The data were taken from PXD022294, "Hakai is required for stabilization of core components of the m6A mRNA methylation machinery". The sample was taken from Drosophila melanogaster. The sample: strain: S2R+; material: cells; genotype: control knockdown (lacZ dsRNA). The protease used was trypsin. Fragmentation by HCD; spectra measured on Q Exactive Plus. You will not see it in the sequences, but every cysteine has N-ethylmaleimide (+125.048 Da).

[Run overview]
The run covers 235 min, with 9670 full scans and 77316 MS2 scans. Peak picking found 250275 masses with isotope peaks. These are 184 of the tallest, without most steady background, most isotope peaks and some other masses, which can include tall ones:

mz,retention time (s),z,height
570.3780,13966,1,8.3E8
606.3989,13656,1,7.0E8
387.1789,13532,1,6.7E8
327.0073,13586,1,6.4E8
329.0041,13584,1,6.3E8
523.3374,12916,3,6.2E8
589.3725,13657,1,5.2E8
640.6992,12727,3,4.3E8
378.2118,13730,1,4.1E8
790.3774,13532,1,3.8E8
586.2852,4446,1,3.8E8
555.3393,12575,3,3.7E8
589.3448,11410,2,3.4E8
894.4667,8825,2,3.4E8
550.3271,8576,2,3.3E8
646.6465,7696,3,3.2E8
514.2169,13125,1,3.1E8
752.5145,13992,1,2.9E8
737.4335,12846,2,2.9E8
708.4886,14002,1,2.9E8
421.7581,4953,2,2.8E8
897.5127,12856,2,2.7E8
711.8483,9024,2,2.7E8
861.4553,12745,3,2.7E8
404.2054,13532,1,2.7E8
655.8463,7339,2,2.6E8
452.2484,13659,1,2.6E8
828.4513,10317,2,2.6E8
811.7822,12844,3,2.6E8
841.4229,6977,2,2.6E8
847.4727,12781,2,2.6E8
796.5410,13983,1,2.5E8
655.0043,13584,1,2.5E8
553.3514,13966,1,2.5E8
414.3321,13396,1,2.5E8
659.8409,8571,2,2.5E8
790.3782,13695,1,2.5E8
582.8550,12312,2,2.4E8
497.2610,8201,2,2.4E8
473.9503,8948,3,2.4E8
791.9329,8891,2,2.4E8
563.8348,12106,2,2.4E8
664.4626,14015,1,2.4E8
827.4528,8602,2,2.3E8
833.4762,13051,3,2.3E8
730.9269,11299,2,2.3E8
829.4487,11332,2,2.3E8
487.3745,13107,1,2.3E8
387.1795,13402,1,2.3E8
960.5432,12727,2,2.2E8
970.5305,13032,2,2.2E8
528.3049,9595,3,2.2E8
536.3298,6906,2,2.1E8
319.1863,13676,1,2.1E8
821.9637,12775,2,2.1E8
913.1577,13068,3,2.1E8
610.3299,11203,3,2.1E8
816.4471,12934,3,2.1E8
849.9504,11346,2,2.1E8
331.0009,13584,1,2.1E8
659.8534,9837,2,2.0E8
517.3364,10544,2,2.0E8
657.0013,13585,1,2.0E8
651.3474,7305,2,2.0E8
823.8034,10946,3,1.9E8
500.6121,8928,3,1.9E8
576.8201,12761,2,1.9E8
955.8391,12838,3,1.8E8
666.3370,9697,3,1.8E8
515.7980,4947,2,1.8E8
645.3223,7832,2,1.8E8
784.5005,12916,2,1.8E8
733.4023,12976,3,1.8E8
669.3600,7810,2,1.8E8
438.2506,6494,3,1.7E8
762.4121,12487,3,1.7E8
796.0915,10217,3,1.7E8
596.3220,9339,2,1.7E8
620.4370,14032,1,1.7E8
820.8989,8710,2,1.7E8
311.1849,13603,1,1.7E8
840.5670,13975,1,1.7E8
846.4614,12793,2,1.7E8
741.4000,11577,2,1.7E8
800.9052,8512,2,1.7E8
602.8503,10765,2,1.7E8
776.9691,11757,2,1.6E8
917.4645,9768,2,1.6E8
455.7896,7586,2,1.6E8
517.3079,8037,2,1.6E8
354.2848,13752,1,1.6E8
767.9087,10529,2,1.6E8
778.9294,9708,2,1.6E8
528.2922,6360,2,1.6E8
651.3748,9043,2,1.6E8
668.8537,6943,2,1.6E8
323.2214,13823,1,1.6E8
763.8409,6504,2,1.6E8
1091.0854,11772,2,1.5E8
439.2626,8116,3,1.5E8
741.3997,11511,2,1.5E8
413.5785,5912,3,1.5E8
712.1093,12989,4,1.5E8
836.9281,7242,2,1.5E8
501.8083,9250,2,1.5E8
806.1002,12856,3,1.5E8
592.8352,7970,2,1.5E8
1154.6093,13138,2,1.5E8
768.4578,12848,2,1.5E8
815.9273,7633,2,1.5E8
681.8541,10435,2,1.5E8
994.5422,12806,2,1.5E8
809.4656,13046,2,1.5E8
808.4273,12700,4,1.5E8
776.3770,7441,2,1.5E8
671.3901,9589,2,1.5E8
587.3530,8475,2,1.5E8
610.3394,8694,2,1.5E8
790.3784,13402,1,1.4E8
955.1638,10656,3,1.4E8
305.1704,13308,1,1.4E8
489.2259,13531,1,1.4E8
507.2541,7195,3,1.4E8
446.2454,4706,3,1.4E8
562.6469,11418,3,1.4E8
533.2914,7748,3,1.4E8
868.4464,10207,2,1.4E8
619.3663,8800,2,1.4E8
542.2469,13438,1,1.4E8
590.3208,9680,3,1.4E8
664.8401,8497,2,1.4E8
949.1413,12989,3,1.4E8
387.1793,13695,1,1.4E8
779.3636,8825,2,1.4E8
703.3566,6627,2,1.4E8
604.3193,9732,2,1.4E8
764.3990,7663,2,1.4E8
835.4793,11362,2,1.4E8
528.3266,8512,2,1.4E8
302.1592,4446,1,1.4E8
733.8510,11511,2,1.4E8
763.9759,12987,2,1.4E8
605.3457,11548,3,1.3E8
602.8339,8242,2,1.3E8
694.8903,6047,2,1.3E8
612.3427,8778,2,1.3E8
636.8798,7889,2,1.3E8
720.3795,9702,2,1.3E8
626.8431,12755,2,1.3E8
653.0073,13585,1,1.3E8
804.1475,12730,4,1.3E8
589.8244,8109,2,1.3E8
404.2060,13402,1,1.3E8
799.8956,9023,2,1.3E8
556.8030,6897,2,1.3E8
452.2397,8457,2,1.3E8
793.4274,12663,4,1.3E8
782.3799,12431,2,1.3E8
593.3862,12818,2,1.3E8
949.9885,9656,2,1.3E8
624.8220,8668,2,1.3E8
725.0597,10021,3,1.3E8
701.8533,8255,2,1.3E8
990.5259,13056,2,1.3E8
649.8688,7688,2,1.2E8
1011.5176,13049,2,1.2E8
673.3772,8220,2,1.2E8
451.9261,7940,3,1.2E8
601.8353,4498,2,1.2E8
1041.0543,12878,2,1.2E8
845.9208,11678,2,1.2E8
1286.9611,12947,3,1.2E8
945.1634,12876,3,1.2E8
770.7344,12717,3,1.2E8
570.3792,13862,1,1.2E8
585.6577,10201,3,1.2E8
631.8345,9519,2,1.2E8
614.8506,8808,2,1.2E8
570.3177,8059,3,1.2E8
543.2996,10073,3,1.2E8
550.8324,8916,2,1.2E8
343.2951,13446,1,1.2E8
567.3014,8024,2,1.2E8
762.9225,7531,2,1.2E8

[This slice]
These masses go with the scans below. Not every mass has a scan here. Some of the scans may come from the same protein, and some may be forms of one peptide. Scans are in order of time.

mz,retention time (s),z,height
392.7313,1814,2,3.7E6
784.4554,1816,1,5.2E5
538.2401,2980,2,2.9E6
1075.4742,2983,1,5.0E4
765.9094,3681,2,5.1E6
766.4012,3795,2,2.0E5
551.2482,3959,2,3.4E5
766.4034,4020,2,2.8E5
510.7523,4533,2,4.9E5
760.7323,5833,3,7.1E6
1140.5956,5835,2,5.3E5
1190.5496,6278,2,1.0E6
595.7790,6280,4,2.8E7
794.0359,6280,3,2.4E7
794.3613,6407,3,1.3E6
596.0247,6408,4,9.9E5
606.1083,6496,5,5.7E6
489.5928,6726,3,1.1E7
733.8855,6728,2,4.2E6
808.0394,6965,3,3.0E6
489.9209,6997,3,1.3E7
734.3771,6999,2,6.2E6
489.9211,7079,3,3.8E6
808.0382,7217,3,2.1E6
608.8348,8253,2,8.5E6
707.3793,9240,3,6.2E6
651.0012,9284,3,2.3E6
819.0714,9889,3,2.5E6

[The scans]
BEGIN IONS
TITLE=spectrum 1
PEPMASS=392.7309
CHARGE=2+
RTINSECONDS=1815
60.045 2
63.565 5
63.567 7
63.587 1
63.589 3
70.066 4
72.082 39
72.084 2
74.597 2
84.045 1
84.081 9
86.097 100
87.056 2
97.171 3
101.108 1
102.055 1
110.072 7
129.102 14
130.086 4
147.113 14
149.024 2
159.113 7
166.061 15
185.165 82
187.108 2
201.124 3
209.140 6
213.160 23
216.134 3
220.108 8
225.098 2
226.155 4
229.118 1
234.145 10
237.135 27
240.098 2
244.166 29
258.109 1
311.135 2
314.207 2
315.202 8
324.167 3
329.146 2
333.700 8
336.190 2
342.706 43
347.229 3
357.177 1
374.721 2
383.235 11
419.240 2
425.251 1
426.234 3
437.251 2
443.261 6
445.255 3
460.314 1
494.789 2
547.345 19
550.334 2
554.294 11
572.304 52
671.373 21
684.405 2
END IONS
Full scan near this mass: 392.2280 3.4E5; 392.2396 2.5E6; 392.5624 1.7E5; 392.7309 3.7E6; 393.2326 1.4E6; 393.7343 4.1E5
Peptide: LVEQAPK 99%
From: Filamin-A (cher, Q9VEN1)
Peak assignments: 70.066 [imm. P]; 72.082 [imm. V]; 84.045 [imm. E-H2O]; 84.081 [imm. K-NH3]; 86.097 [imm. L/I]; 101.108 [imm. K]; 102.055 [imm. E]; 129.102 [y1-H2O+]; 130.086 [y1-NH3+]; 147.113 [y1+]; 185.165 [a2+]; 201.124 [VE-CO internal]; 213.160 [b2+]; 226.155 [y2-H2O+]; 229.118 [VE internal]; 240.098 [EQ-H2O internal]; 244.166 [y2+]; 258.109 [EQ internal]; 311.135 [EQA-H2O internal]; 314.207 [a3+]; 315.202 [y3+]; 329.146 [EQA internal]; 336.190 [y6++]; 357.177 [VEQ internal]; 425.251 [y4-H2O+]; 426.234 [y4-NH3+]; 443.261 [y4+]; 554.294 [y5-H2O+]; 572.304 [y5+]; 671.373 [y6+]
Apparently also in the isolation window: VHSIISK, charge 2, m/z 392.24; its peaks: 234.145 [y2+]; 237.135 [b2+]; 324.167 [b3+]; 347.229 [y3+]; 437.251 [b4+]; 460.314 [y4+]; 547.345 [y5+]; 550.334 [b5+]; 684.405 [y6+]

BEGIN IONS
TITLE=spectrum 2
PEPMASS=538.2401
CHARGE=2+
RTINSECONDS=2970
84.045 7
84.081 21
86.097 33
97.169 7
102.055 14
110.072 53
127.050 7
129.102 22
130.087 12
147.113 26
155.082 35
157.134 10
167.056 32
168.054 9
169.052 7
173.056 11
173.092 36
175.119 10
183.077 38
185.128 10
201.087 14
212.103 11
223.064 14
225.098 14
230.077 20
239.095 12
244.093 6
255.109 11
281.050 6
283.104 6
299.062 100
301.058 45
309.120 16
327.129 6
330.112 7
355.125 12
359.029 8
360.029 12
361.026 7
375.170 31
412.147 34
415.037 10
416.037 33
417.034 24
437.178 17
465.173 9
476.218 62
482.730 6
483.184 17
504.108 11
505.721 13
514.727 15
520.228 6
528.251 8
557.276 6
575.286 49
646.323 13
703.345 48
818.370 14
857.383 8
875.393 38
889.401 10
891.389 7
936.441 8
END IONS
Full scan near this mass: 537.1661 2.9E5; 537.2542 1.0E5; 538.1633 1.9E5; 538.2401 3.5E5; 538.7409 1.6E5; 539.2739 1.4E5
Peptide: EAGDGAVTCK 99%
From: Filamin-A (cher, Q9VEN1)
Peak assignments: 84.045 [imm. E-H2O]; 84.081 [imm. K-NH3]; 102.055 [a1+]; 129.102 [y1-H2O+]; 130.087 [y1-NH3+]; 147.113 [y1+]; 173.092 [a2+]; 183.077 [b2-H2O+]; 201.087 [b2+]; 230.077 [GDG internal]; 244.093 [AGD internal]; 355.125 [b4-H2O+]; 375.170 [y2+]; 412.147 [b5-H2O+]; 476.218 [y3+]; 483.184 [b6-H2O+]; 557.276 [y4-H2O+]; 575.286 [y4+]; 646.323 [y5+]; 703.345 [y6+]; 818.370 [y7+]; 857.383 [y8-H2O+]; 875.393 [y8+]

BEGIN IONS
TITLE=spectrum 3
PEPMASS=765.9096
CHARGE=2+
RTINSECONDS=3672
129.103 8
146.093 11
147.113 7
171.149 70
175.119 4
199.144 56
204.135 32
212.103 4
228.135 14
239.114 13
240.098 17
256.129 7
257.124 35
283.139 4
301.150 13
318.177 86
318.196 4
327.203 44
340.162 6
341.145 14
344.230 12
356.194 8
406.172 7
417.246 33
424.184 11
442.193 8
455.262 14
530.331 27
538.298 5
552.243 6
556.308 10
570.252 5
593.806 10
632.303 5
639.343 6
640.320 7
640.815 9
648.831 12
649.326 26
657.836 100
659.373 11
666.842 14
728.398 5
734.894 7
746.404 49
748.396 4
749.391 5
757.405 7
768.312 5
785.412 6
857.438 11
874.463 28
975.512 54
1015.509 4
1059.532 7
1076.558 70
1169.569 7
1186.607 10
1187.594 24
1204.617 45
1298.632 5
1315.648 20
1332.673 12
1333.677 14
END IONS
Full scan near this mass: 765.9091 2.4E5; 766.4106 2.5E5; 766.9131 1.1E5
Peptide: VVQQTTQSELVNGK 99%
From: Filamin-A (cher, Q9VEN1)
Peak assignments: 129.103 [y1-H2O+]; 147.113 [y1+]; 171.149 [a2+]; 199.144 [b2+]; 204.135 [y2+]; 228.135 [VQ internal]; 257.124 [QQ internal]; 301.150 [y3-NH3+]; 318.177 [y3+]; 327.203 [b3+]; 356.194 [VQQ internal]; 417.246 [y4+]; 455.262 [b4+]; 530.331 [y5+]; 538.298 [b5-H2O+]; 556.308 [b5+]; 593.806 [y11-H2O++]; 639.343 [b6-H2O+]; 657.836 [y12-H2O++]; 659.373 [y6+]; 666.842 [y12++]; 728.398 [y7-H2O+]; 746.404 [y7+]; 785.412 [b7+]; 857.438 [y8-NH3+]; 874.463 [y8+]; 975.512 [y9+]; 1059.532 [y10-NH3+]; 1076.558 [y10+]; 1186.607 [y11-H2O+]; 1187.594 [y11-NH3+]; 1204.617 [y11+]; 1315.648 [y12-NH3+]; 1332.673 [y12+]; 1333.677 [y12+ isotope]

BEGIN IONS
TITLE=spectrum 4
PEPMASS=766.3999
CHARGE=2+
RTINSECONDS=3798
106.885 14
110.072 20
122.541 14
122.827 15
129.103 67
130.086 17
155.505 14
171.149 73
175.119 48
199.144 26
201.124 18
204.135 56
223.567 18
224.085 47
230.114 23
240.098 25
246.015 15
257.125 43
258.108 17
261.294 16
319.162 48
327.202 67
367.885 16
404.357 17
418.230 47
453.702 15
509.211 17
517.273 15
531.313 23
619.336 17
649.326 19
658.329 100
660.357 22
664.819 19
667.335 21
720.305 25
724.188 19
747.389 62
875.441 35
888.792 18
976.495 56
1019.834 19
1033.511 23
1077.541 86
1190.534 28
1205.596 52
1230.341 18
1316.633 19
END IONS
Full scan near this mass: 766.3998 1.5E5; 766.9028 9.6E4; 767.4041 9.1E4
Compared with scan 3, this peptide measures about 0.98 Da heavier. Shared peaks include scan 3's b2+, b3+ and y2+. Shifted by that mass: scan 3's y3+ to 319.162, y4+ to 418.230, y5+ to 531.313, y6+ to 660.357, y7+ to 747.389.
Peptide: VVQQTTQSELVN[+0.9840]GK 99%
From: Filamin-A (cher, Q9VEN1)
Peak assignments: 129.103 [y1-H2O+]; 130.086 [y1-NH3+]; 171.149 [a2+]; 199.144 [b2+]; 204.135 [y2+]; 230.114 [QT internal]; 257.125 [QQ internal]; 319.162 [y3+]; 327.202 [b3+]; 418.230 [y4+]; 531.313 [y5+]; 658.329 [y12-H2O++]; 660.357 [y6+]; 667.335 [y12++]; 747.389 [y7+]; 875.441 [y8+]; 976.495 [y9+]; 1077.541 [y10+]; 1205.596 [y11+]; 1316.633 [y12-NH3+]

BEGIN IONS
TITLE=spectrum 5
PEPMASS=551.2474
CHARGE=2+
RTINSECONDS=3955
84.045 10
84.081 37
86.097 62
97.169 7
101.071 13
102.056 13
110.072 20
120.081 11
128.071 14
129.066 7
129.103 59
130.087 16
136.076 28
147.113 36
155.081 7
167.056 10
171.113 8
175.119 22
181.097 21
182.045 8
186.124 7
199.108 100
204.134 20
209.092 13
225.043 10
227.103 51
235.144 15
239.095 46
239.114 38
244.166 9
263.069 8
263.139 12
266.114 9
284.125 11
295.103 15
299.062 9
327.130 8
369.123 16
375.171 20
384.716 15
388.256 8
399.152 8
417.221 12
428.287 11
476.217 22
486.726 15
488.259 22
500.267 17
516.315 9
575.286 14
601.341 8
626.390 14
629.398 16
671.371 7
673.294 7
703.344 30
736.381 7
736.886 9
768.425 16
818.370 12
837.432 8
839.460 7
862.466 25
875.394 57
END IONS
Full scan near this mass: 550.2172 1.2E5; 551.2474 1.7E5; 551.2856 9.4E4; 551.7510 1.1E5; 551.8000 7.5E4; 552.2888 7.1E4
Relative to scan 2, this peptide measures about 26.01 Da heavier. Recurring here: that scan's y1+, y2+, y3+, y4+, y6+, y7+ and y8+. Shifted by that mass: scan 2's b2+ to 227.103.
Peptide: [+26.0157]-EAGDGAVTCK 60%
From: Filamin-A (cher, Q9VEN1), if the peptide is right
Peak assignments: 84.045 [imm. E-H2O]; 84.081 [imm. K-NH3]; 102.056 [imm. E]; 128.071 [a1+]; 129.103 [y1-H2O+]; 130.087 [y1-NH3+]; 147.113 [y1+]; 199.108 [a2+]; 209.092 [b2-H2O+]; 227.103 [b2+]; 266.114 [b3-H2O+]; 284.125 [b3+]; 375.171 [y2+]; 399.152 [b4+]; 476.217 [y3+]; 575.286 [y4+]; 703.344 [y6+]; 818.370 [y7+]; 875.394 [y8+]

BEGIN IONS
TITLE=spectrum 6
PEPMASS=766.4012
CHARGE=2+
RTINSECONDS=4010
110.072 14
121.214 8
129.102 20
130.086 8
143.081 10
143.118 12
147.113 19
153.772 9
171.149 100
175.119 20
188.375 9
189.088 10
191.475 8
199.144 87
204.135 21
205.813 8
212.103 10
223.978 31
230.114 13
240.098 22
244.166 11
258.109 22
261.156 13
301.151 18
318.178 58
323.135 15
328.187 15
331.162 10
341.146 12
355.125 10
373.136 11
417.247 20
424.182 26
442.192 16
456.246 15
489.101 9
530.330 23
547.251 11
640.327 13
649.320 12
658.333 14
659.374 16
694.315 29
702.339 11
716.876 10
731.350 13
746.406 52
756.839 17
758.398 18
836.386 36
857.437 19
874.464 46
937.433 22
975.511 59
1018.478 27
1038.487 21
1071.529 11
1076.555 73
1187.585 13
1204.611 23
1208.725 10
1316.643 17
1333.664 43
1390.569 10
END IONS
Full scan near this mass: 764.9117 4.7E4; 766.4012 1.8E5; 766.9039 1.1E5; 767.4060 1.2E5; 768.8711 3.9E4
Against scan 3, this peptide measures about 0.98 Da heavier. Shared peaks include scan 3's y4+, y5+, y6+, y7+, y8+, y9+, y10+ and y11+. Shifted by that mass: scan 3's b3+ to 328.187, b4+ to 456.246, y12+ to 1333.664.
Peptide: VVQ[+0.9840]QTTQSELVNGK 99%
From: Filamin-A (cher, Q9VEN1)
Peak assignments: 129.102 [y1-H2O+]; 130.086 [y1-NH3+]; 147.113 [y1+]; 171.149 [a2+]; 199.144 [b2+]; 204.135 [y2+]; 212.103 [QT-H2O internal]; 230.114 [QT internal]; 258.109 [Q[+0.9840]Q internal]; 301.151 [y3-NH3+]; 318.178 [y3+]; 328.187 [b3+]; 331.162 [QTT internal]; 417.247 [y4+]; 456.246 [b4+]; 530.330 [y5+]; 640.327 [b6-H2O+]; 659.374 [y6+]; 716.876 [y13++]; 746.406 [y7+]; 857.437 [y8-NH3+]; 874.464 [y8+]; 975.511 [y9+]; 1076.555 [y10+]; 1187.585 [y11-NH3+]; 1204.611 [y11+]; 1316.643 [y12-NH3+]; 1333.664 [y12+]

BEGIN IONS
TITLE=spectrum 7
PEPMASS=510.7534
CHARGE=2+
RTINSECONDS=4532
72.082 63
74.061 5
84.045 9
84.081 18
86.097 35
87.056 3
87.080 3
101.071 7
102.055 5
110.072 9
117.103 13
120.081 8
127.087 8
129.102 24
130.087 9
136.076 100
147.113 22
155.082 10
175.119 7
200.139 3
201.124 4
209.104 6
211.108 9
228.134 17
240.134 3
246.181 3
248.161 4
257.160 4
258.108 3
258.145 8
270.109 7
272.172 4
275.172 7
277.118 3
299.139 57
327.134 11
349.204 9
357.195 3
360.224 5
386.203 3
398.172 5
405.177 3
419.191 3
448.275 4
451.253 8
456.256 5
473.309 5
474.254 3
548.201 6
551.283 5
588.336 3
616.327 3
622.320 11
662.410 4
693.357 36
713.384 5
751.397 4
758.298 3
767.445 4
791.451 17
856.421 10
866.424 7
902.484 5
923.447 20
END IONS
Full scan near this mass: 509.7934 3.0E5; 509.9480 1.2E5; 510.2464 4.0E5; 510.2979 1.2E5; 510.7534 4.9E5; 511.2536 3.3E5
Peptide: PGDYDINVK 99%
From: Filamin-A (cher, Q9VEN1)
Peak assignments: 72.082 [imm. V]; 84.081 [imm. K-NH3]; 86.097 [imm. L/I]; 87.056 [imm. N]; 127.087 [a2+]; 129.102 [y1-H2O+]; 130.087 [y1-NH3+]; 136.076 [imm. Y]; 147.113 [y1+]; 155.082 [b2+]; 200.139 [IN-CO internal]; 228.134 [IN internal]; 246.181 [y2+]; 270.109 [b3+]; 360.224 [y3+]; 473.309 [y4+]; 548.201 [b5+]; 588.336 [y5+]; 751.397 [y6+]; 758.298 [b7-NH3+]; 866.424 [y7+]; 923.447 [y8+]

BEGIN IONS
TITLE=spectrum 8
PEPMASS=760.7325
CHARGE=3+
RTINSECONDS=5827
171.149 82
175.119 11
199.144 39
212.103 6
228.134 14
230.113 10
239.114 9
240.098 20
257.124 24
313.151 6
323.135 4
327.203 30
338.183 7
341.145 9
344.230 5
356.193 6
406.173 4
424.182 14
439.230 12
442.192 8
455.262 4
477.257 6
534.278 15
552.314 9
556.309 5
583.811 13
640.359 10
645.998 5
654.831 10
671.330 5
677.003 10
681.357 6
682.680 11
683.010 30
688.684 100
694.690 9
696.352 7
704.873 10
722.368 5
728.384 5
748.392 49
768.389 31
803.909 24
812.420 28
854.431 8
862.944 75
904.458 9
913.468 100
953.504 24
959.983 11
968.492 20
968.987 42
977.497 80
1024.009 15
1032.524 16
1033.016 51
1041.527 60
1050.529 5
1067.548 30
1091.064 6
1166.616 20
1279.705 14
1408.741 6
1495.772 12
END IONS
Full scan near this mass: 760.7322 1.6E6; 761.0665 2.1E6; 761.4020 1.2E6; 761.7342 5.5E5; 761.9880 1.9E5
Compared with scan 3, this peptide measures about 749.37 Da heavier. The peaks in common include scan 3's b2+, b3+, b4+ and b5+. Shifted by that mass: scan 3's y2+ to 953.504 (y8+ here), y3+ to 1067.548 (y9+ here), y4+ to 1166.616 (y10+ here), y5+ to 1279.705 (y11+ here), y6+ to 1408.741 (y12+ here).
Peptide: VVQQTTQSELVNGKSEITYR 99%
From: Filamin-A (cher, Q9VEN1)
Peak assignments: 171.149 [a2+]; 175.119 [y1+]; 199.144 [b2+]; 212.103 [QT-H2O internal]; 228.134 [VQ internal]; 230.113 [QT internal]; 257.124 [QQ internal]; 327.203 [b3+]; 338.183 [y2+]; 356.193 [VQQ internal]; 439.230 [y3+]; 455.262 [b4+]; 477.257 [y8++]; 534.278 [y9++]; 552.314 [y4+]; 556.309 [b5+]; 583.811 [y10++]; 640.359 [y11++]; 681.357 [y5+]; 694.690 [y18+++]; 704.873 [y12++]; 748.392 [y13++]; 768.389 [y6+]; 803.909 [y14-NH3++]; 812.420 [y14++]; 854.431 [b8-H2O+]; 862.944 [y15++]; 904.458 [y16-H2O++]; 913.468 [y16++]; 953.504 [y8+]; 968.492 [y17-H2O++]; 968.987 [y17-NH3++]; 977.497 [y17++]; 1032.524 [y18-H2O++]; 1033.016 [y18-NH3++]; 1041.527 [y18++]; 1050.529 [y9-NH3+]; 1067.548 [y9+]; 1091.064 [y19++]; 1166.616 [y10+]; 1279.705 [y11+]; 1408.741 [y12+]; 1495.772 [y13+]

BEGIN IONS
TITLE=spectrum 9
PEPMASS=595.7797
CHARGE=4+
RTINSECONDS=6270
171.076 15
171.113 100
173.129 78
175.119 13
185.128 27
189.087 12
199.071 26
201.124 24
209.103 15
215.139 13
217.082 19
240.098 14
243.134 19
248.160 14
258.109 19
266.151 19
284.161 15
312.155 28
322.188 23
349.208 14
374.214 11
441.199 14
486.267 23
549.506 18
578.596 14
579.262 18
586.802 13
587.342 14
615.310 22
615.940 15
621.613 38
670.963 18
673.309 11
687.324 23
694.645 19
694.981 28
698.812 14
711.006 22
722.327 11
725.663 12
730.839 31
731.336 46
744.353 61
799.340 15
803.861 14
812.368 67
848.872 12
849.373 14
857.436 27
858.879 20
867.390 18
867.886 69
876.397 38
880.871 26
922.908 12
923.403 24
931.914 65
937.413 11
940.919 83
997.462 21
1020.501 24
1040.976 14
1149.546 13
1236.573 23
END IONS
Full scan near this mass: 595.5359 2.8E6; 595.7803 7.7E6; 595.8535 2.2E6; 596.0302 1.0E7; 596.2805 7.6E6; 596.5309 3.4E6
Peptide: AVESIEQYSHSEYIEEHTTK 99%
From: Filamin-A (cher, Q9VEN1)
Peak assignments: 171.113 [b2+]; 173.129 [SI-CO internal]; 189.087 [ES-CO internal]; 199.071 [ES-H2O internal]; 201.124 [SI internal]; 215.139 [IE-CO internal]; 217.082 [ES internal]; 240.098 [EQ-H2O internal]; 243.134 [IE internal]; 248.160 [y2+]; 258.109 [EQ internal]; 349.208 [y3+]; 486.267 [y4+]; 615.310 [y5+]; 687.324 [y11++]; 722.327 [y12-NH3++]; 730.839 [y12++]; 731.336 [y12++ isotope]; 744.353 [y6+]; 803.861 [y13-NH3++]; 812.368 [y13++]; 857.436 [y7+]; 867.390 [y14-H2O++]; 867.886 [y14-NH3++]; 876.397 [y14++]; 931.914 [y15-H2O++]; 940.919 [y15++]; 997.462 [y16++]; 1020.501 [y8+]; 1040.976 [y17++]; 1149.546 [y9+]; 1236.573 [y10+]

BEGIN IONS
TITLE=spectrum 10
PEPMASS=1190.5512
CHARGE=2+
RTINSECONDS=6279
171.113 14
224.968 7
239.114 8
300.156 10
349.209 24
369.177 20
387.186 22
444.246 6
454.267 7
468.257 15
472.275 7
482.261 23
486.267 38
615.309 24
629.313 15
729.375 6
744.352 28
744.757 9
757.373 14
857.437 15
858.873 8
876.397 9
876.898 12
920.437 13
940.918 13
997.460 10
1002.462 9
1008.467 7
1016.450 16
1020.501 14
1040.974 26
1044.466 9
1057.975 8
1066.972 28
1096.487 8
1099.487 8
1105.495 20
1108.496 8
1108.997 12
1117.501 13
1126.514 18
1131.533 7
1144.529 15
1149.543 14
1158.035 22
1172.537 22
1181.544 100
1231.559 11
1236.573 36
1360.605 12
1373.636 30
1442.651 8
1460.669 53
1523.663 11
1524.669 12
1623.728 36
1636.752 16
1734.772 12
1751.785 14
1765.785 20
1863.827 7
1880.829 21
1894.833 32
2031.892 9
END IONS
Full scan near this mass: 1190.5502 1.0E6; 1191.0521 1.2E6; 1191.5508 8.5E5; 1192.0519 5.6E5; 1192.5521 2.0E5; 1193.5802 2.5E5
The same neutral mass as scan 9, at another charge and at about the same time. The peaks in common include that scan's y7+, y8+, y9+, y10+, y14++, y15++, y16++ and y17++.
Peptide: AVESIEQYSHSEYIEEHTTK 99%
From: Filamin-A (cher, Q9VEN1)
Peak assignments: 171.113 [b2+]; 239.114 [HT internal]; 300.156 [b3+]; 349.209 [y3+]; 369.177 [b4-H2O+]; 387.186 [b4+]; 468.257 [y4-H2O+]; 482.261 [b5-H2O+]; 486.267 [y4+]; 615.309 [y5+]; 629.313 [b6+]; 729.375 [a7+]; 744.352 [y6+]; 757.373 [b7+]; 857.437 [y7+]; 876.397 [y14++]; 876.898 [y14++ isotope]; 920.437 [b8+]; 940.918 [y15++]; 997.460 [y16++]; 1016.450 [b17++]; 1020.501 [y8+]; 1040.974 [y17++]; 1057.975 [b18-H2O++]; 1066.972 [b18++]; 1096.487 [y18-H2O++]; 1105.495 [y18++]; 1108.496 [b19-H2O++]; 1108.997 [b19-H2O++ isotope]; 1117.501 [b19++]; 1126.514 [b10-H2O+]; 1131.533 [y9-H2O+]; 1144.529 [b10+]; 1149.543 [y9+]; 1181.544 [prec-H2O++]; 1231.559 [b11+]; 1236.573 [y10+]; 1360.605 [b12+]; 1373.636 [y11+]; 1442.651 [y12-H2O+]; 1460.669 [y12+]; 1523.663 [b13+]; 1524.669 [b13+ isotope]; 1623.728 [y13+]; 1636.752 [b14+]; 1734.772 [y14-NH3+]; 1751.785 [y14+]; 1765.785 [b15+]; 1880.829 [y15+]; 1894.833 [b16+]; 2031.892 [b17+]

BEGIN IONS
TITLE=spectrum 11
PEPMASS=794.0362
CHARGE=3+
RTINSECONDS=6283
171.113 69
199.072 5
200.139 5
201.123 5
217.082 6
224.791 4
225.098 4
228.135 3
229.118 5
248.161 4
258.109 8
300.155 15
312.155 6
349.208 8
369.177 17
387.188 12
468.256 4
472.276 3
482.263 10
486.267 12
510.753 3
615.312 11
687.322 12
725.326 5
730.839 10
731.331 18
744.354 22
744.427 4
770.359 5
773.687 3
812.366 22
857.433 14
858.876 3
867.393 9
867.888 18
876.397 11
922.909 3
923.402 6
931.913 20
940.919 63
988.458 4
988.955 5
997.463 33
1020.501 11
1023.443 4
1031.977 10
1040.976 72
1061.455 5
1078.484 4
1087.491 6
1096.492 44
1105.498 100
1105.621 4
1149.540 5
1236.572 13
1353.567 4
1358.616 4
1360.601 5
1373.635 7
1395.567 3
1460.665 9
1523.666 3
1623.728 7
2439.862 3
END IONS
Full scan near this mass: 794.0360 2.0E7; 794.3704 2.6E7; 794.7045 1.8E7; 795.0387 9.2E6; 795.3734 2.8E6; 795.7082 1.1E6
The same neutral mass as scan 10, at another charge and at about the same time. The peaks in common include scan 10's y11+, y12+, y13+, y14++, y15++, y16++, y17++ and y18++.
Peptide: AVESIEQYSHSEYIEEHTTK 99%
From: Filamin-A (cher, Q9VEN1)
Peak assignments: 171.113 [b2+]; 199.072 [ES-H2O internal]; 201.123 [SI internal]; 217.082 [ES internal]; 225.098 [SH internal]; 229.118 [VE internal]; 248.161 [y2+]; 258.109 [EQ internal]; 300.155 [b3+]; 349.208 [y3+]; 369.177 [b4-H2O+]; 387.188 [b4+]; 468.256 [y4-H2O+]; 482.263 [b5-H2O+]; 486.267 [y4+]; 510.753 [y8++]; 615.312 [y5+]; 687.322 [y11++]; 730.839 [y12++]; 744.354 [y6+]; 770.359 [y19+++]; 812.366 [y13++]; 857.433 [y7+]; 867.393 [y14-H2O++]; 867.888 [y14-NH3++]; 876.397 [y14++]; 931.913 [y15-H2O++]; 940.919 [y15++]; 988.458 [y16-H2O++]; 988.955 [y16-NH3++]; 997.463 [y16++]; 1020.501 [y8+]; 1031.977 [y17-H2O++]; 1040.976 [y17++]; 1096.492 [y18-H2O++]; 1105.498 [y18++]; 1149.540 [y9+]; 1236.572 [y10+]; 1360.601 [b12+]; 1373.635 [y11+]; 1460.665 [y12+]; 1523.666 [b13+]; 1623.728 [y13+]

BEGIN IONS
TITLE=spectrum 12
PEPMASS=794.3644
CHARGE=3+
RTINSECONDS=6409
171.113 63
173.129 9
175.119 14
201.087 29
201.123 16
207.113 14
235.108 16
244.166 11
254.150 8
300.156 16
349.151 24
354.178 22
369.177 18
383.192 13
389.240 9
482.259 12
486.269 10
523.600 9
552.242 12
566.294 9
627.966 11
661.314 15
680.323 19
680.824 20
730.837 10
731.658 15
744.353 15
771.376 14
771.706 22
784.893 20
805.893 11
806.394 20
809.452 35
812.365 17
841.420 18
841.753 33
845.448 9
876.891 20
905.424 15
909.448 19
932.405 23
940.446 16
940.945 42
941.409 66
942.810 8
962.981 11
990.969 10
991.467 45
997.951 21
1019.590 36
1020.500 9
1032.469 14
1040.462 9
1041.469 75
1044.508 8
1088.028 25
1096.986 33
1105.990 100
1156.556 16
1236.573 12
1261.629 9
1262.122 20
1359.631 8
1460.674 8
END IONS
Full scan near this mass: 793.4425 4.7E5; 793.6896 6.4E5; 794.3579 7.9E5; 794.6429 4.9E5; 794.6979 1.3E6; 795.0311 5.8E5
Relative to scan 9, this peptide measures about 0.98 Da heavier. The peaks in common include that scan's b2+, y4+, y6+, y8+, y10+, y12++ and y13++. Moved by the same mass, divided by the ion's charge: scan 9's y14++ to 876.891, y15++ to 941.409, y16++ to 997.951, y17++ to 1041.469.
Peptide: AVESIEQ[+0.9840]YSHSEYIEEHTTK 99%
From: Filamin-A (cher, Q9VEN1)
Peak assignments: 171.113 [b2+]; 173.129 [SI-CO internal]; 201.123 [SI internal]; 300.156 [b3+]; 369.177 [b4-H2O+]; 482.259 [b5-H2O+]; 486.269 [y4+]; 730.837 [y12++]; 744.353 [y6+]; 812.365 [y13++]; 876.891 [y14++]; 932.405 [y15-H2O++]; 941.409 [y15++]; 997.951 [y16++]; 1020.500 [y8+]; 1032.469 [y17-H2O++]; 1041.469 [y17++]; 1096.986 [y18-H2O++]; 1105.990 [y18++]; 1236.573 [y10+]; 1460.674 [y12+]

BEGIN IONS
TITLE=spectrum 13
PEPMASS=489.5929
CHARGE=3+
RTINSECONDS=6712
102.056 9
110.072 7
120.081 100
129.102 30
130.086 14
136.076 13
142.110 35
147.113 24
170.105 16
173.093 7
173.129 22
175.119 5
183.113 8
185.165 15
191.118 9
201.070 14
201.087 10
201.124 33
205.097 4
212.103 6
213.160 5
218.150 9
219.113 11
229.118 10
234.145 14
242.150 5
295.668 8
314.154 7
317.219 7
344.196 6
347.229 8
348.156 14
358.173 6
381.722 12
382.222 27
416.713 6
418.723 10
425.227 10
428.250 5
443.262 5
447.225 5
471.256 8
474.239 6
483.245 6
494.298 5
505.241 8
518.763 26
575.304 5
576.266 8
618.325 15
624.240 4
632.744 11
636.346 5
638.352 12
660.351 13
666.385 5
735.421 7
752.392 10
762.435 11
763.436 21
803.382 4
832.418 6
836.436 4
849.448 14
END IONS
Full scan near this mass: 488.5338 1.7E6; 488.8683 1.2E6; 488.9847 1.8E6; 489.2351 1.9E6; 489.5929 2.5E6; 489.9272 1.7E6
Peptide: FGGKDIPNGSFSIK 99%
From: Filamin-A (cher, Q9VEN1)
Peak assignments: 120.081 [imm. F]; 129.102 [y1-H2O+]; 130.086 [y1-NH3+]; 147.113 [y1+]; 205.097 [b2+]; 347.229 [y3+]; 358.173 [GGKD internal]; 416.713 [y8-NH3++]; 425.227 [y8++]; 494.298 [y4+]; 505.241 [b5+]; 618.325 [b6+]; 638.352 [y6+]; 660.351 [y13++]; 752.392 [y7+]; 832.418 [y8-NH3+]; 849.448 [y8+]
Apparently also in the isolation window: FAEVECLAESHQHLSK, charge 4, m/z 488.98; its peaks: 219.113 [b2+]; 234.145 [y2+]; 348.156 [b3+]; 447.225 [b4+]; 576.266 [b5+]; 836.436 [y7+]

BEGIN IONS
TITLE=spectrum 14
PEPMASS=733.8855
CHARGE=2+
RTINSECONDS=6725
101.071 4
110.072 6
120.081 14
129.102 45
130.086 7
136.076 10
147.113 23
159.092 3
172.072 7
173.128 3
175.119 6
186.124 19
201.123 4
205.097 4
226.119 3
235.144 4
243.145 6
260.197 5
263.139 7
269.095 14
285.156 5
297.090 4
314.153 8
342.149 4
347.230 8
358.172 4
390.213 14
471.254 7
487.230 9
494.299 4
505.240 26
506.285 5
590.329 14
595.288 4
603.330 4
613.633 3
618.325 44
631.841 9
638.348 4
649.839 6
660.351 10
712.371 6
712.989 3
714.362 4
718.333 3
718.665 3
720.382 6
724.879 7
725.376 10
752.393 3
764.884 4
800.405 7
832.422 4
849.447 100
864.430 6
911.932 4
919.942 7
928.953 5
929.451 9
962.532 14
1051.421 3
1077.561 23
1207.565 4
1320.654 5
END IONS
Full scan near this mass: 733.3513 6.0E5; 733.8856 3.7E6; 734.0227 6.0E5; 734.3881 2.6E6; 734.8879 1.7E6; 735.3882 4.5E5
The same neutral mass as scan 13, at another charge and at about the same time. Recurring here: that scan's b6+, y1+, y3+, y4+, y6+, y7+, y8+ and y13++.
Peptide: FGGKDIPNGSFSIK 99%
From: Filamin-A (cher, Q9VEN1)
Peak assignments: 120.081 [imm. F]; 129.102 [y1-H2O+]; 130.086 [y1-NH3+]; 147.113 [y1+]; 172.072 [NG internal]; 173.128 [SI-CO internal]; 186.124 [GK internal]; 201.123 [SI internal]; 205.097 [b2+]; 243.145 [GGK internal]; 260.197 [y2+]; 347.230 [y3+]; 358.172 [GGKD internal]; 390.213 [b4+]; 487.230 [b5-H2O+]; 494.299 [y4+]; 505.240 [b5+]; 590.329 [a6+]; 595.288 [b12-H2O++]; 603.330 [y11++]; 618.325 [b6+]; 631.841 [y12++]; 638.348 [y6+]; 660.351 [y13++]; 724.879 [prec-H2O++]; 725.376 [prec-NH3++]; 752.393 [y7+]; 832.422 [y8-NH3+]; 849.447 [y8+]; 962.532 [y9+]; 1077.561 [y10+]; 1207.565 [b12+]; 1320.654 [b13+]

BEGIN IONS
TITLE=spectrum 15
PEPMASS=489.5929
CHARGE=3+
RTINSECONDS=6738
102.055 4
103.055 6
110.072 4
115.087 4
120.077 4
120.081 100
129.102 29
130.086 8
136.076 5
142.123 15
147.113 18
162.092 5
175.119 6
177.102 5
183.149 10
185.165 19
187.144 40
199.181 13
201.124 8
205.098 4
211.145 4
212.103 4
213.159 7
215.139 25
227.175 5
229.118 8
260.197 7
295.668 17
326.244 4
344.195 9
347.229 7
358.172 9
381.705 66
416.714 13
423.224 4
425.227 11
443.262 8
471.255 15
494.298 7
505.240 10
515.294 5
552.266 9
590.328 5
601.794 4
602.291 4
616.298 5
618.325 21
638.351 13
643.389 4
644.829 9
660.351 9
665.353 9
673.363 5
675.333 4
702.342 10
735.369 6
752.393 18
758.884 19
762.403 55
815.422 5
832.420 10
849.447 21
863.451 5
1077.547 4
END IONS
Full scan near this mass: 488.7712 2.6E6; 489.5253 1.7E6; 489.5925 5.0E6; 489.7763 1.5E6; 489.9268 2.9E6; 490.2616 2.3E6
Same precursor as scan 13 and at about the same time. Recurring here: scan 13's y1+, y3+, y4+, y6+, y7+, y8+, y8++ and y13++.
Peptide: FGGKDIPNGSFSIK 99%
From: Filamin-A (cher, Q9VEN1)
Peak assignments: 120.081 [imm. F]; 129.102 [y1-H2O+]; 130.086 [y1-NH3+]; 147.113 [y1+]; 177.102 [a2+]; 205.098 [b2+]; 260.197 [y2+]; 347.229 [y3+]; 358.172 [GGKD internal]; 416.714 [y8-NH3++]; 425.227 [y8++]; 494.298 [y4+]; 505.240 [b5+]; 552.266 [b11-NH3++]; 590.328 [a6+]; 618.325 [b6+]; 638.351 [y6+]; 660.351 [y13++]; 735.369 [y7-NH3+]; 752.393 [y7+]; 832.420 [y8-NH3+]; 849.447 [y8+]

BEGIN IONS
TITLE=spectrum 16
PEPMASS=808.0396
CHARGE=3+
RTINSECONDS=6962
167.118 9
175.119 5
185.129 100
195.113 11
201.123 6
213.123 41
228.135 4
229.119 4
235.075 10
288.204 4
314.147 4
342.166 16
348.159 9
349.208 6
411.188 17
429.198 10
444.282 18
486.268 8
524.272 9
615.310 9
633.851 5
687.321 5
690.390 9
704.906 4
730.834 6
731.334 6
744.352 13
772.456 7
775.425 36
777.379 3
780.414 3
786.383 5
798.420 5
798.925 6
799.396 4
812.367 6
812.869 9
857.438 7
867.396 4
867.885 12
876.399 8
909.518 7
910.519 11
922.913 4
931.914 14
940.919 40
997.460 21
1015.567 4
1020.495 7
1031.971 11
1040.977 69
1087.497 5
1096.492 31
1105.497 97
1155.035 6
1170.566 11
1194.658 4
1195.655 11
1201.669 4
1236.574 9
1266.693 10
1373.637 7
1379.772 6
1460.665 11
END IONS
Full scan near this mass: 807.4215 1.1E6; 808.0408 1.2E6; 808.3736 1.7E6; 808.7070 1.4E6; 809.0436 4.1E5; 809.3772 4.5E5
Compared with scan 9, this peptide measures about 42.01 Da heavier. The peaks in common include scan 9's y10+, y11++, y12++, y13++, y14++, y15++, y16++ and y17++. Shifted by that mass: scan 9's b2+ to 213.123.
Peptide: [+42.0106]-AVESIEQYSHSEYIEEHTTK 80%
From: Filamin-A (cher, Q9VEN1), if the peptide is right
Peak assignments: 185.129 [a2+]; 195.113 [b2-H2O+]; 201.123 [SI internal]; 213.123 [b2+]; 229.119 [VE internal]; 342.166 [b3+]; 349.208 [y3+]; 411.188 [b4-H2O+]; 429.198 [b4+]; 486.268 [y4+]; 524.272 [b5-H2O+]; 615.310 [y5+]; 687.321 [y11++]; 730.834 [y12++]; 731.334 [y12++ isotope]; 744.352 [y6+]; 812.367 [y13++]; 812.869 [y13++ isotope]; 857.438 [y7+]; 867.396 [y14-H2O++]; 867.885 [y14-NH3++]; 876.399 [y14++]; 931.914 [y15-H2O++]; 940.919 [y15++]; 997.460 [y16++]; 1020.495 [y8+]; 1031.971 [y17-H2O++]; 1040.977 [y17++]; 1096.492 [y18-H2O++]; 1105.497 [y18++]; 1155.035 [y19++]; 1236.574 [y10+]; 1373.637 [y11+]; 1460.665 [y12+]

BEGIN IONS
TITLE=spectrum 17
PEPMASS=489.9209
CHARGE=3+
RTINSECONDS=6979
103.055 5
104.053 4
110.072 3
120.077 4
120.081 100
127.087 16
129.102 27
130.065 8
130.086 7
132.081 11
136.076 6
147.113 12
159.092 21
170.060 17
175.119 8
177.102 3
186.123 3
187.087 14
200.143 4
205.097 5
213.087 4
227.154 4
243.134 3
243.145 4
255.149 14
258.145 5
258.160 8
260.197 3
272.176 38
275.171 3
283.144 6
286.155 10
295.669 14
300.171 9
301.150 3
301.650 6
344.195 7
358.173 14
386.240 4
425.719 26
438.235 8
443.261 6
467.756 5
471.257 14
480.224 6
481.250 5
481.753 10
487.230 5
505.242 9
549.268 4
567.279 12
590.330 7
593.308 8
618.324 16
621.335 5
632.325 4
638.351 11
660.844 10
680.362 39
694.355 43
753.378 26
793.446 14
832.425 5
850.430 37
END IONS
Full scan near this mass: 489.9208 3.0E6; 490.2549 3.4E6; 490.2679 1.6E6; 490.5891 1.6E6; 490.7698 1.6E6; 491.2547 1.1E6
Against scan 13, the neutral mass is about 0.98 Da heavier. The peaks in common include that scan's b2+, b5+, b6+, y1+ and y6+. Shifted by that mass, divided by the ion's charge: scan 13's y7+ to 753.378, y8+ to 850.430, y8++ to 425.719, y13++ to 660.844.
Peptide: FGGKDIPN[+0.9840]GSFSIK 99%
From: Filamin-A (cher, Q9VEN1)
Peak assignments: 120.081 [imm. F]; 129.102 [y1-H2O+]; 130.086 [y1-NH3+]; 147.113 [y1+]; 177.102 [a2+]; 187.087 [b2-H2O+]; 205.097 [b2+]; 243.145 [GGK internal]; 260.197 [y2+]; 301.150 [b6-NH3++]; 358.173 [GGKD internal]; 425.719 [y8++]; 487.230 [b5-H2O+]; 505.242 [b5+]; 590.330 [a6+]; 618.324 [b6+]; 638.351 [y6+]; 660.844 [y13++]; 753.378 [y7+]; 832.425 [y8-H2O+]; 850.430 [y8+]

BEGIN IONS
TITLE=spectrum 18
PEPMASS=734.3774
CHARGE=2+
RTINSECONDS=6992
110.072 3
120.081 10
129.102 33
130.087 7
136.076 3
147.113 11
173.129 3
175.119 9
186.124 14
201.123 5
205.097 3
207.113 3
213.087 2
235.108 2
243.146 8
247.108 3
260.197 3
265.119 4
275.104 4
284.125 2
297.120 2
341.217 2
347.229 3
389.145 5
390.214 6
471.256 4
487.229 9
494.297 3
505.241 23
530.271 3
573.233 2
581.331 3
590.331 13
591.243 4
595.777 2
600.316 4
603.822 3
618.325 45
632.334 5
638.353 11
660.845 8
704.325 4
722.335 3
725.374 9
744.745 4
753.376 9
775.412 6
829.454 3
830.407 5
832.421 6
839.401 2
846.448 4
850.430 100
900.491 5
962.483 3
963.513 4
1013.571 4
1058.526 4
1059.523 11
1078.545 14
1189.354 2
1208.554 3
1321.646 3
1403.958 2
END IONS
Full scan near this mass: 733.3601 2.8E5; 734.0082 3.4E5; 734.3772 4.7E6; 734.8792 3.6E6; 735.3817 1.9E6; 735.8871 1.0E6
Same neutral mass as scan 17, at another charge and at about the same time. Shared peaks include that scan's b5+, b6+, y1+, y2+, y6+, y7+, y8+ and y13++.
Peptide: FGGKDIPN[+0.9840]GSFSIK 99%
From: Filamin-A (cher, Q9VEN1)
Peak assignments: 120.081 [imm. F]; 129.102 [y1-H2O+]; 130.087 [y1-NH3+]; 147.113 [y1+]; 173.129 [SI-CO internal]; 186.124 [GK internal]; 201.123 [SI internal]; 205.097 [b2+]; 207.113 [SF-CO internal]; 213.087 [PN[+0.9840] internal]; 235.108 [SF internal]; 243.146 [GGK internal]; 260.197 [y2+]; 347.229 [y3+]; 390.214 [b4+]; 487.229 [b5-H2O+]; 494.297 [y4+]; 505.241 [b5+]; 581.331 [y5+]; 590.331 [a6+]; 591.243 [PN[+0.9840]GSFS internal]; 595.777 [b12-H2O++]; 600.316 [b6-H2O+]; 603.822 [y11++]; 618.325 [b6+]; 632.334 [y12++]; 638.353 [y6+]; 660.845 [y13++]; 725.374 [prec-H2O++]; 753.376 [y7+]; 830.407 [b8+]; 832.421 [y8-H2O+]; 850.430 [y8+]; 963.513 [y9+]; 1078.545 [y10+]; 1208.554 [b12+]; 1321.646 [b13+]

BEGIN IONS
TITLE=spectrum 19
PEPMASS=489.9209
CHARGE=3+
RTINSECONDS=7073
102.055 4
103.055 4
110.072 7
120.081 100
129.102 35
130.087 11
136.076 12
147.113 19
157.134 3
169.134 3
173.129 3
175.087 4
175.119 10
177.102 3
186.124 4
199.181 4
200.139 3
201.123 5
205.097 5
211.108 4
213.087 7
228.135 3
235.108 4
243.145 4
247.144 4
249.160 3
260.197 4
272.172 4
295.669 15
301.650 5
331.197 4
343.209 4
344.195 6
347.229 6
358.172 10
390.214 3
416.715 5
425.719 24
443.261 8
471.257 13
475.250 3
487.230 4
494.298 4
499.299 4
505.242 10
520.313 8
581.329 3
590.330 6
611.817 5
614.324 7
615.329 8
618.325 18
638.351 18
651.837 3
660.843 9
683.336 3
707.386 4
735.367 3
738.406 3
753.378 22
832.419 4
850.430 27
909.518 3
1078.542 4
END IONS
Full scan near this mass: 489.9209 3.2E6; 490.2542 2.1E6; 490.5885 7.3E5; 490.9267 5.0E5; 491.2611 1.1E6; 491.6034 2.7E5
The same precursor as scan 17, but 2 min later. The peaks in common include scan 17's b6+, y1+, y2+, y6+, y7+, y8+, y8++ and y13++.
Peptide: FGGKDIPN[+0.9840]GSFSIK 99%
From: Filamin-A (cher, Q9VEN1)
Peak assignments: 120.081 [imm. F]; 129.102 [y1-H2O+]; 130.087 [y1-NH3+]; 147.113 [y1+]; 173.129 [SI-CO internal]; 177.102 [a2+]; 186.124 [GK internal]; 201.123 [SI internal]; 205.097 [b2+]; 213.087 [PN[+0.9840] internal]; 235.108 [SF internal]; 243.145 [GGK internal]; 260.197 [y2+]; 347.229 [y3+]; 358.172 [GGKD internal]; 390.214 [b4+]; 416.715 [y8-H2O++]; 425.719 [y8++]; 487.230 [b5-H2O+]; 494.298 [y4+]; 505.242 [b5+]; 581.329 [y5+]; 590.330 [a6+]; 618.325 [b6+]; 638.351 [y6+]; 651.837 [y13-H2O++]; 660.843 [y13++]; 735.367 [y7-H2O+]; 753.378 [y7+]; 832.419 [y8-H2O+]; 850.430 [y8+]; 1078.542 [y10+]

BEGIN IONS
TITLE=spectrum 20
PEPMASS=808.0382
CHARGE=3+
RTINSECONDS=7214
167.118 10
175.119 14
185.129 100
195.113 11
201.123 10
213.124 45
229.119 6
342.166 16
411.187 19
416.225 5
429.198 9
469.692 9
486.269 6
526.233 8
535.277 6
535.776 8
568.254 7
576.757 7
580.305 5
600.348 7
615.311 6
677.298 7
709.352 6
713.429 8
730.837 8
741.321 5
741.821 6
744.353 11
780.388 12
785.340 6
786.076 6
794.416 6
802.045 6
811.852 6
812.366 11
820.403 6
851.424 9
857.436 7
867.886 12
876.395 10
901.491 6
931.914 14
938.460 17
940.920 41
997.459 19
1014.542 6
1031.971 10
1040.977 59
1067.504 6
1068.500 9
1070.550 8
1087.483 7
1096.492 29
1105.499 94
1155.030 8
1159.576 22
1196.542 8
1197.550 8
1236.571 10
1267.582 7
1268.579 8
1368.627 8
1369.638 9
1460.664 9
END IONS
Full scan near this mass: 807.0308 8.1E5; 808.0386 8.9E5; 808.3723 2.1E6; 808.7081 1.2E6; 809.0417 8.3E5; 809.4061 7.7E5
Compared with scan 9, this peptide measures about 42.00 Da heavier. The peaks in common include that scan's y7+, y10+, y12++, y13++, y14++, y15++, y16++ and y17++.
Peptide: [+42.0106]-AVESIEQYSHSEYIEEHTTK 70%
From: Filamin-A (cher, Q9VEN1), if the peptide is right
Peak assignments: 185.129 [a2+]; 195.113 [b2-H2O+]; 201.123 [SI internal]; 213.124 [b2+]; 229.119 [VE internal]; 342.166 [b3+]; 411.187 [b4-H2O+]; 429.198 [b4+]; 486.269 [y4+]; 615.311 [y5+]; 730.837 [y12++]; 744.353 [y6+]; 812.366 [y13++]; 857.436 [y7+]; 867.886 [y14-NH3++]; 876.395 [y14++]; 931.914 [y15-H2O++]; 940.920 [y15++]; 997.459 [y16++]; 1031.971 [y17-H2O++]; 1040.977 [y17++]; 1096.492 [y18-H2O++]; 1105.499 [y18++]; 1155.030 [y19++]; 1236.571 [y10+]; 1460.664 [y12+]

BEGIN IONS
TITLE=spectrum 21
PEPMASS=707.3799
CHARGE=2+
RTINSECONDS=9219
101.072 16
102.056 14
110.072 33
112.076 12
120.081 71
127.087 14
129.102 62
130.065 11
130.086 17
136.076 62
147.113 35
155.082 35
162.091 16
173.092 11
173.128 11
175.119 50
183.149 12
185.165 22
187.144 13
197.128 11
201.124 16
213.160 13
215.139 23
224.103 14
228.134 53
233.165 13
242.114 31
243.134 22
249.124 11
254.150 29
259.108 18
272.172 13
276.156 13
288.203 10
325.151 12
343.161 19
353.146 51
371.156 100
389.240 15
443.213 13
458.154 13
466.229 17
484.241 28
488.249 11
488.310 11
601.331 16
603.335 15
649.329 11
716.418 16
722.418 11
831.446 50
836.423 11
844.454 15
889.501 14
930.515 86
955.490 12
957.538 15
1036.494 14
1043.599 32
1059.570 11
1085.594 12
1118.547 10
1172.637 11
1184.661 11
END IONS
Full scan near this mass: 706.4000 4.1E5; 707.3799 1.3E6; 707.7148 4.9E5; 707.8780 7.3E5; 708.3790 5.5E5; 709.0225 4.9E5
Peptide: [+26.0157]-AGSEIVDIDVIEK 85%
From: Filamin-A (cher, Q9VEN1)
Peak assignments: 102.056 [imm. E]; 127.087 [a2+]; 129.102 [y1-H2O+]; 130.086 [y1-NH3+]; 147.113 [y1+]; 155.082 [b2+]; 185.165 [IV-CO internal]; 213.160 [IV internal]; 215.139 [EI-CO internal]; 224.103 [b3-H2O+]; 242.114 [b3+]; 243.134 [EI internal]; 276.156 [y2+]; 343.161 [a4+]; 353.146 [b4-H2O+]; 371.156 [b4+]; 389.240 [y3+]; 443.213 [VDID internal]; 466.229 [b5-H2O+]; 484.241 [b5+]; 488.310 [y4+]; 603.335 [y5+]; 716.418 [y6+]; 831.446 [y7+]; 930.515 [y8+]; 1043.599 [y9+]; 1172.637 [y10+]

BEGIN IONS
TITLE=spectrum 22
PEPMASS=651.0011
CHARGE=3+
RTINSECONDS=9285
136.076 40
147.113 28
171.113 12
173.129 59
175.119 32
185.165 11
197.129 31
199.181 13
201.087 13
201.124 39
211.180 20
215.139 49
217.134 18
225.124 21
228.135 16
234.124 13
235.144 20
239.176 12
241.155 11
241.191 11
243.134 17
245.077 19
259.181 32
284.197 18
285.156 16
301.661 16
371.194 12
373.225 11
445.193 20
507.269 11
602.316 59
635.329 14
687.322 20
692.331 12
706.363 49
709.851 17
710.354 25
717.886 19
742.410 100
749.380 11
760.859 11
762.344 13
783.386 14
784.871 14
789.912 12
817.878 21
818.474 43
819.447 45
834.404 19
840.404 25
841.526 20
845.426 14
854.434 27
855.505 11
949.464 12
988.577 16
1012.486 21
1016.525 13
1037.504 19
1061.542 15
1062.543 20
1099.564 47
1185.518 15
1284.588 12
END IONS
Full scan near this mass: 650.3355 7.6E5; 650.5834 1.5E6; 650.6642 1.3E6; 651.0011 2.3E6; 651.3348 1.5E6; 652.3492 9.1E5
Peptide: EIEGSPFKLEAFPTGEAK as its M+1 isotope 90%
From: Filamin-A (cher, Q9VEN1)
Peak assignments: 147.113 [y1+]; 201.124 [y2-NH3+]; 215.139 [a2+]; 225.124 [b2-H2O+]; 243.134 [b2+]; 301.661 [y6++]; 373.225 [PFK internal]; 602.316 [y6+]; 717.886 [y13++]; 749.380 [y7+]; 789.912 [y15++]; 845.426 [y16-H2O++]; 854.434 [y16++]; 949.464 [y9+]; 1062.543 [y10+]

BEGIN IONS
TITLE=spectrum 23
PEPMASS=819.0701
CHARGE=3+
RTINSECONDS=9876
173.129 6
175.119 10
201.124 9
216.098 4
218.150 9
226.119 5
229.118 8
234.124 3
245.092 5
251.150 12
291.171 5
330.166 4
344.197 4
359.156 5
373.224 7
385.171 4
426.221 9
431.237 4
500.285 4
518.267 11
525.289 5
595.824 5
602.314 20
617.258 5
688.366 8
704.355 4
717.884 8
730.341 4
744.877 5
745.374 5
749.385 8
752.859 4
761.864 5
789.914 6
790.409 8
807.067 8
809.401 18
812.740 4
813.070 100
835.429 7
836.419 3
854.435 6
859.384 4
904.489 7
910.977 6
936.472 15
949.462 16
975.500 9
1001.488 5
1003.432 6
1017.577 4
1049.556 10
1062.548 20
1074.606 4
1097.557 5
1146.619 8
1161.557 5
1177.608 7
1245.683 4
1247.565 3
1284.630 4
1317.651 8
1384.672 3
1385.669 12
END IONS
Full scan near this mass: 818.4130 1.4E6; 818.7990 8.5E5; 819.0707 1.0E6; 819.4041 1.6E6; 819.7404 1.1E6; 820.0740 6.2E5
Peptide: [+42.0106]-YGDKEIEGSPFKLEAFPTGEAK 85%
From: Filamin-A (cher, Q9VEN1)
Peak assignments: 201.124 [y2-NH3+]; 218.150 [y2+]; 245.092 [b2-H2O+]; 330.166 [y3-NH3+]; 359.156 [TGEA internal]; 373.224 [PFK internal]; 385.171 [PTGE internal]; 595.824 [y11++]; 602.314 [y6+]; 617.258 [b5-H2O+]; 717.884 [y13++]; 730.341 [b6-H2O+]; 744.877 [b13-H2O++]; 745.374 [b13-NH3++]; 749.385 [y7+]; 789.914 [y15++]; 790.409 [y15++ isotope]; 809.401 [b14-H2O++]; 813.070 [prec-H2O+++]; 854.435 [y16++]; 859.384 [b7-H2O+]; 910.977 [y17++]; 949.462 [y9+]; 975.500 [y18++]; 1003.432 [b9-H2O+]; 1062.548 [y10+]; 1247.565 [b11-H2O+]

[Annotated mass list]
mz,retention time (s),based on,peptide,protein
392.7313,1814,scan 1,LVEQAPK,cher
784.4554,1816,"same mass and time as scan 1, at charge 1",LVEQAPK,cher
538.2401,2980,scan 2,EAGDGAVTCK,cher
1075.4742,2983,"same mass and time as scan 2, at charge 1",EAGDGAVTCK,cher
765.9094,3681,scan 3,VVQQTTQSELVNGK,cher
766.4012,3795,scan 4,VVQQTTQSELVN[+0.9840]GK,cher
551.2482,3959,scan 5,[+26.0157]-EAGDGAVTCK (uncertain),"cher, if the peptide is right"
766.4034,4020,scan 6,VVQ[+0.9840]QTTQSELVNGK,cher
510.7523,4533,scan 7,PGDYDINVK,cher
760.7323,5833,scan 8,VVQQTTQSELVNGKSEITYR,cher
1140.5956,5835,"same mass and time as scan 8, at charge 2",VVQQTTQSELVNGKSEITYR,cher
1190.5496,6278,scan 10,AVESIEQYSHSEYIEEHTTK,cher
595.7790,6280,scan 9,AVESIEQYSHSEYIEEHTTK,cher
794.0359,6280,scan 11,AVESIEQYSHSEYIEEHTTK,cher
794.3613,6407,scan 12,AVESIEQ[+0.9840]YSHSEYIEEHTTK,cher
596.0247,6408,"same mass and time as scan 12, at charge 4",AVESIEQ[+0.9840]YSHSEYIEEHTTK,cher
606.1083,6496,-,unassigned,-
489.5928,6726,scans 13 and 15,FGGKDIPNGSFSIK,cher
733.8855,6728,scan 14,FGGKDIPNGSFSIK,cher
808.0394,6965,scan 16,[+42.0106]-AVESIEQYSHSEYIEEHTTK (uncertain),"cher, if the peptide is right"
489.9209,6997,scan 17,FGGKDIPN[+0.9840]GSFSIK,cher
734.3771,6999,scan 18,FGGKDIPN[+0.9840]GSFSIK,cher
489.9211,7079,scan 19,FGGKDIPN[+0.9840]GSFSIK,cher
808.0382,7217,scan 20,[+42.0106]-AVESIEQYSHSEYIEEHTTK (uncertain),"cher, if the peptide is right"
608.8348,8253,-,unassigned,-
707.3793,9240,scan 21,[+26.0157]-AGSEIVDIDVIEK,cher
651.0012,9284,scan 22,EIEGSPFKLEAFPTGEAK as its M+1 isotope,cher
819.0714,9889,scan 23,[+42.0106]-YGDKEIEGSPFKLEAFPTGEAK,cher

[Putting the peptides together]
- Scans 1, 2, 3, 4, 6, 7, 8, 9, 10, 11, 12, 13, 14, 15, 17, 18, 19, 21, 22 and 23: 10 peptides of Filamin-A (cher, Q9VEN1). These scans cover residues 1203-1224, 1228-1234, 1250-1259, 1264-1276 and 1289-1351 of its 2210 residues. Scans 5, 16 and 20 may belong here too.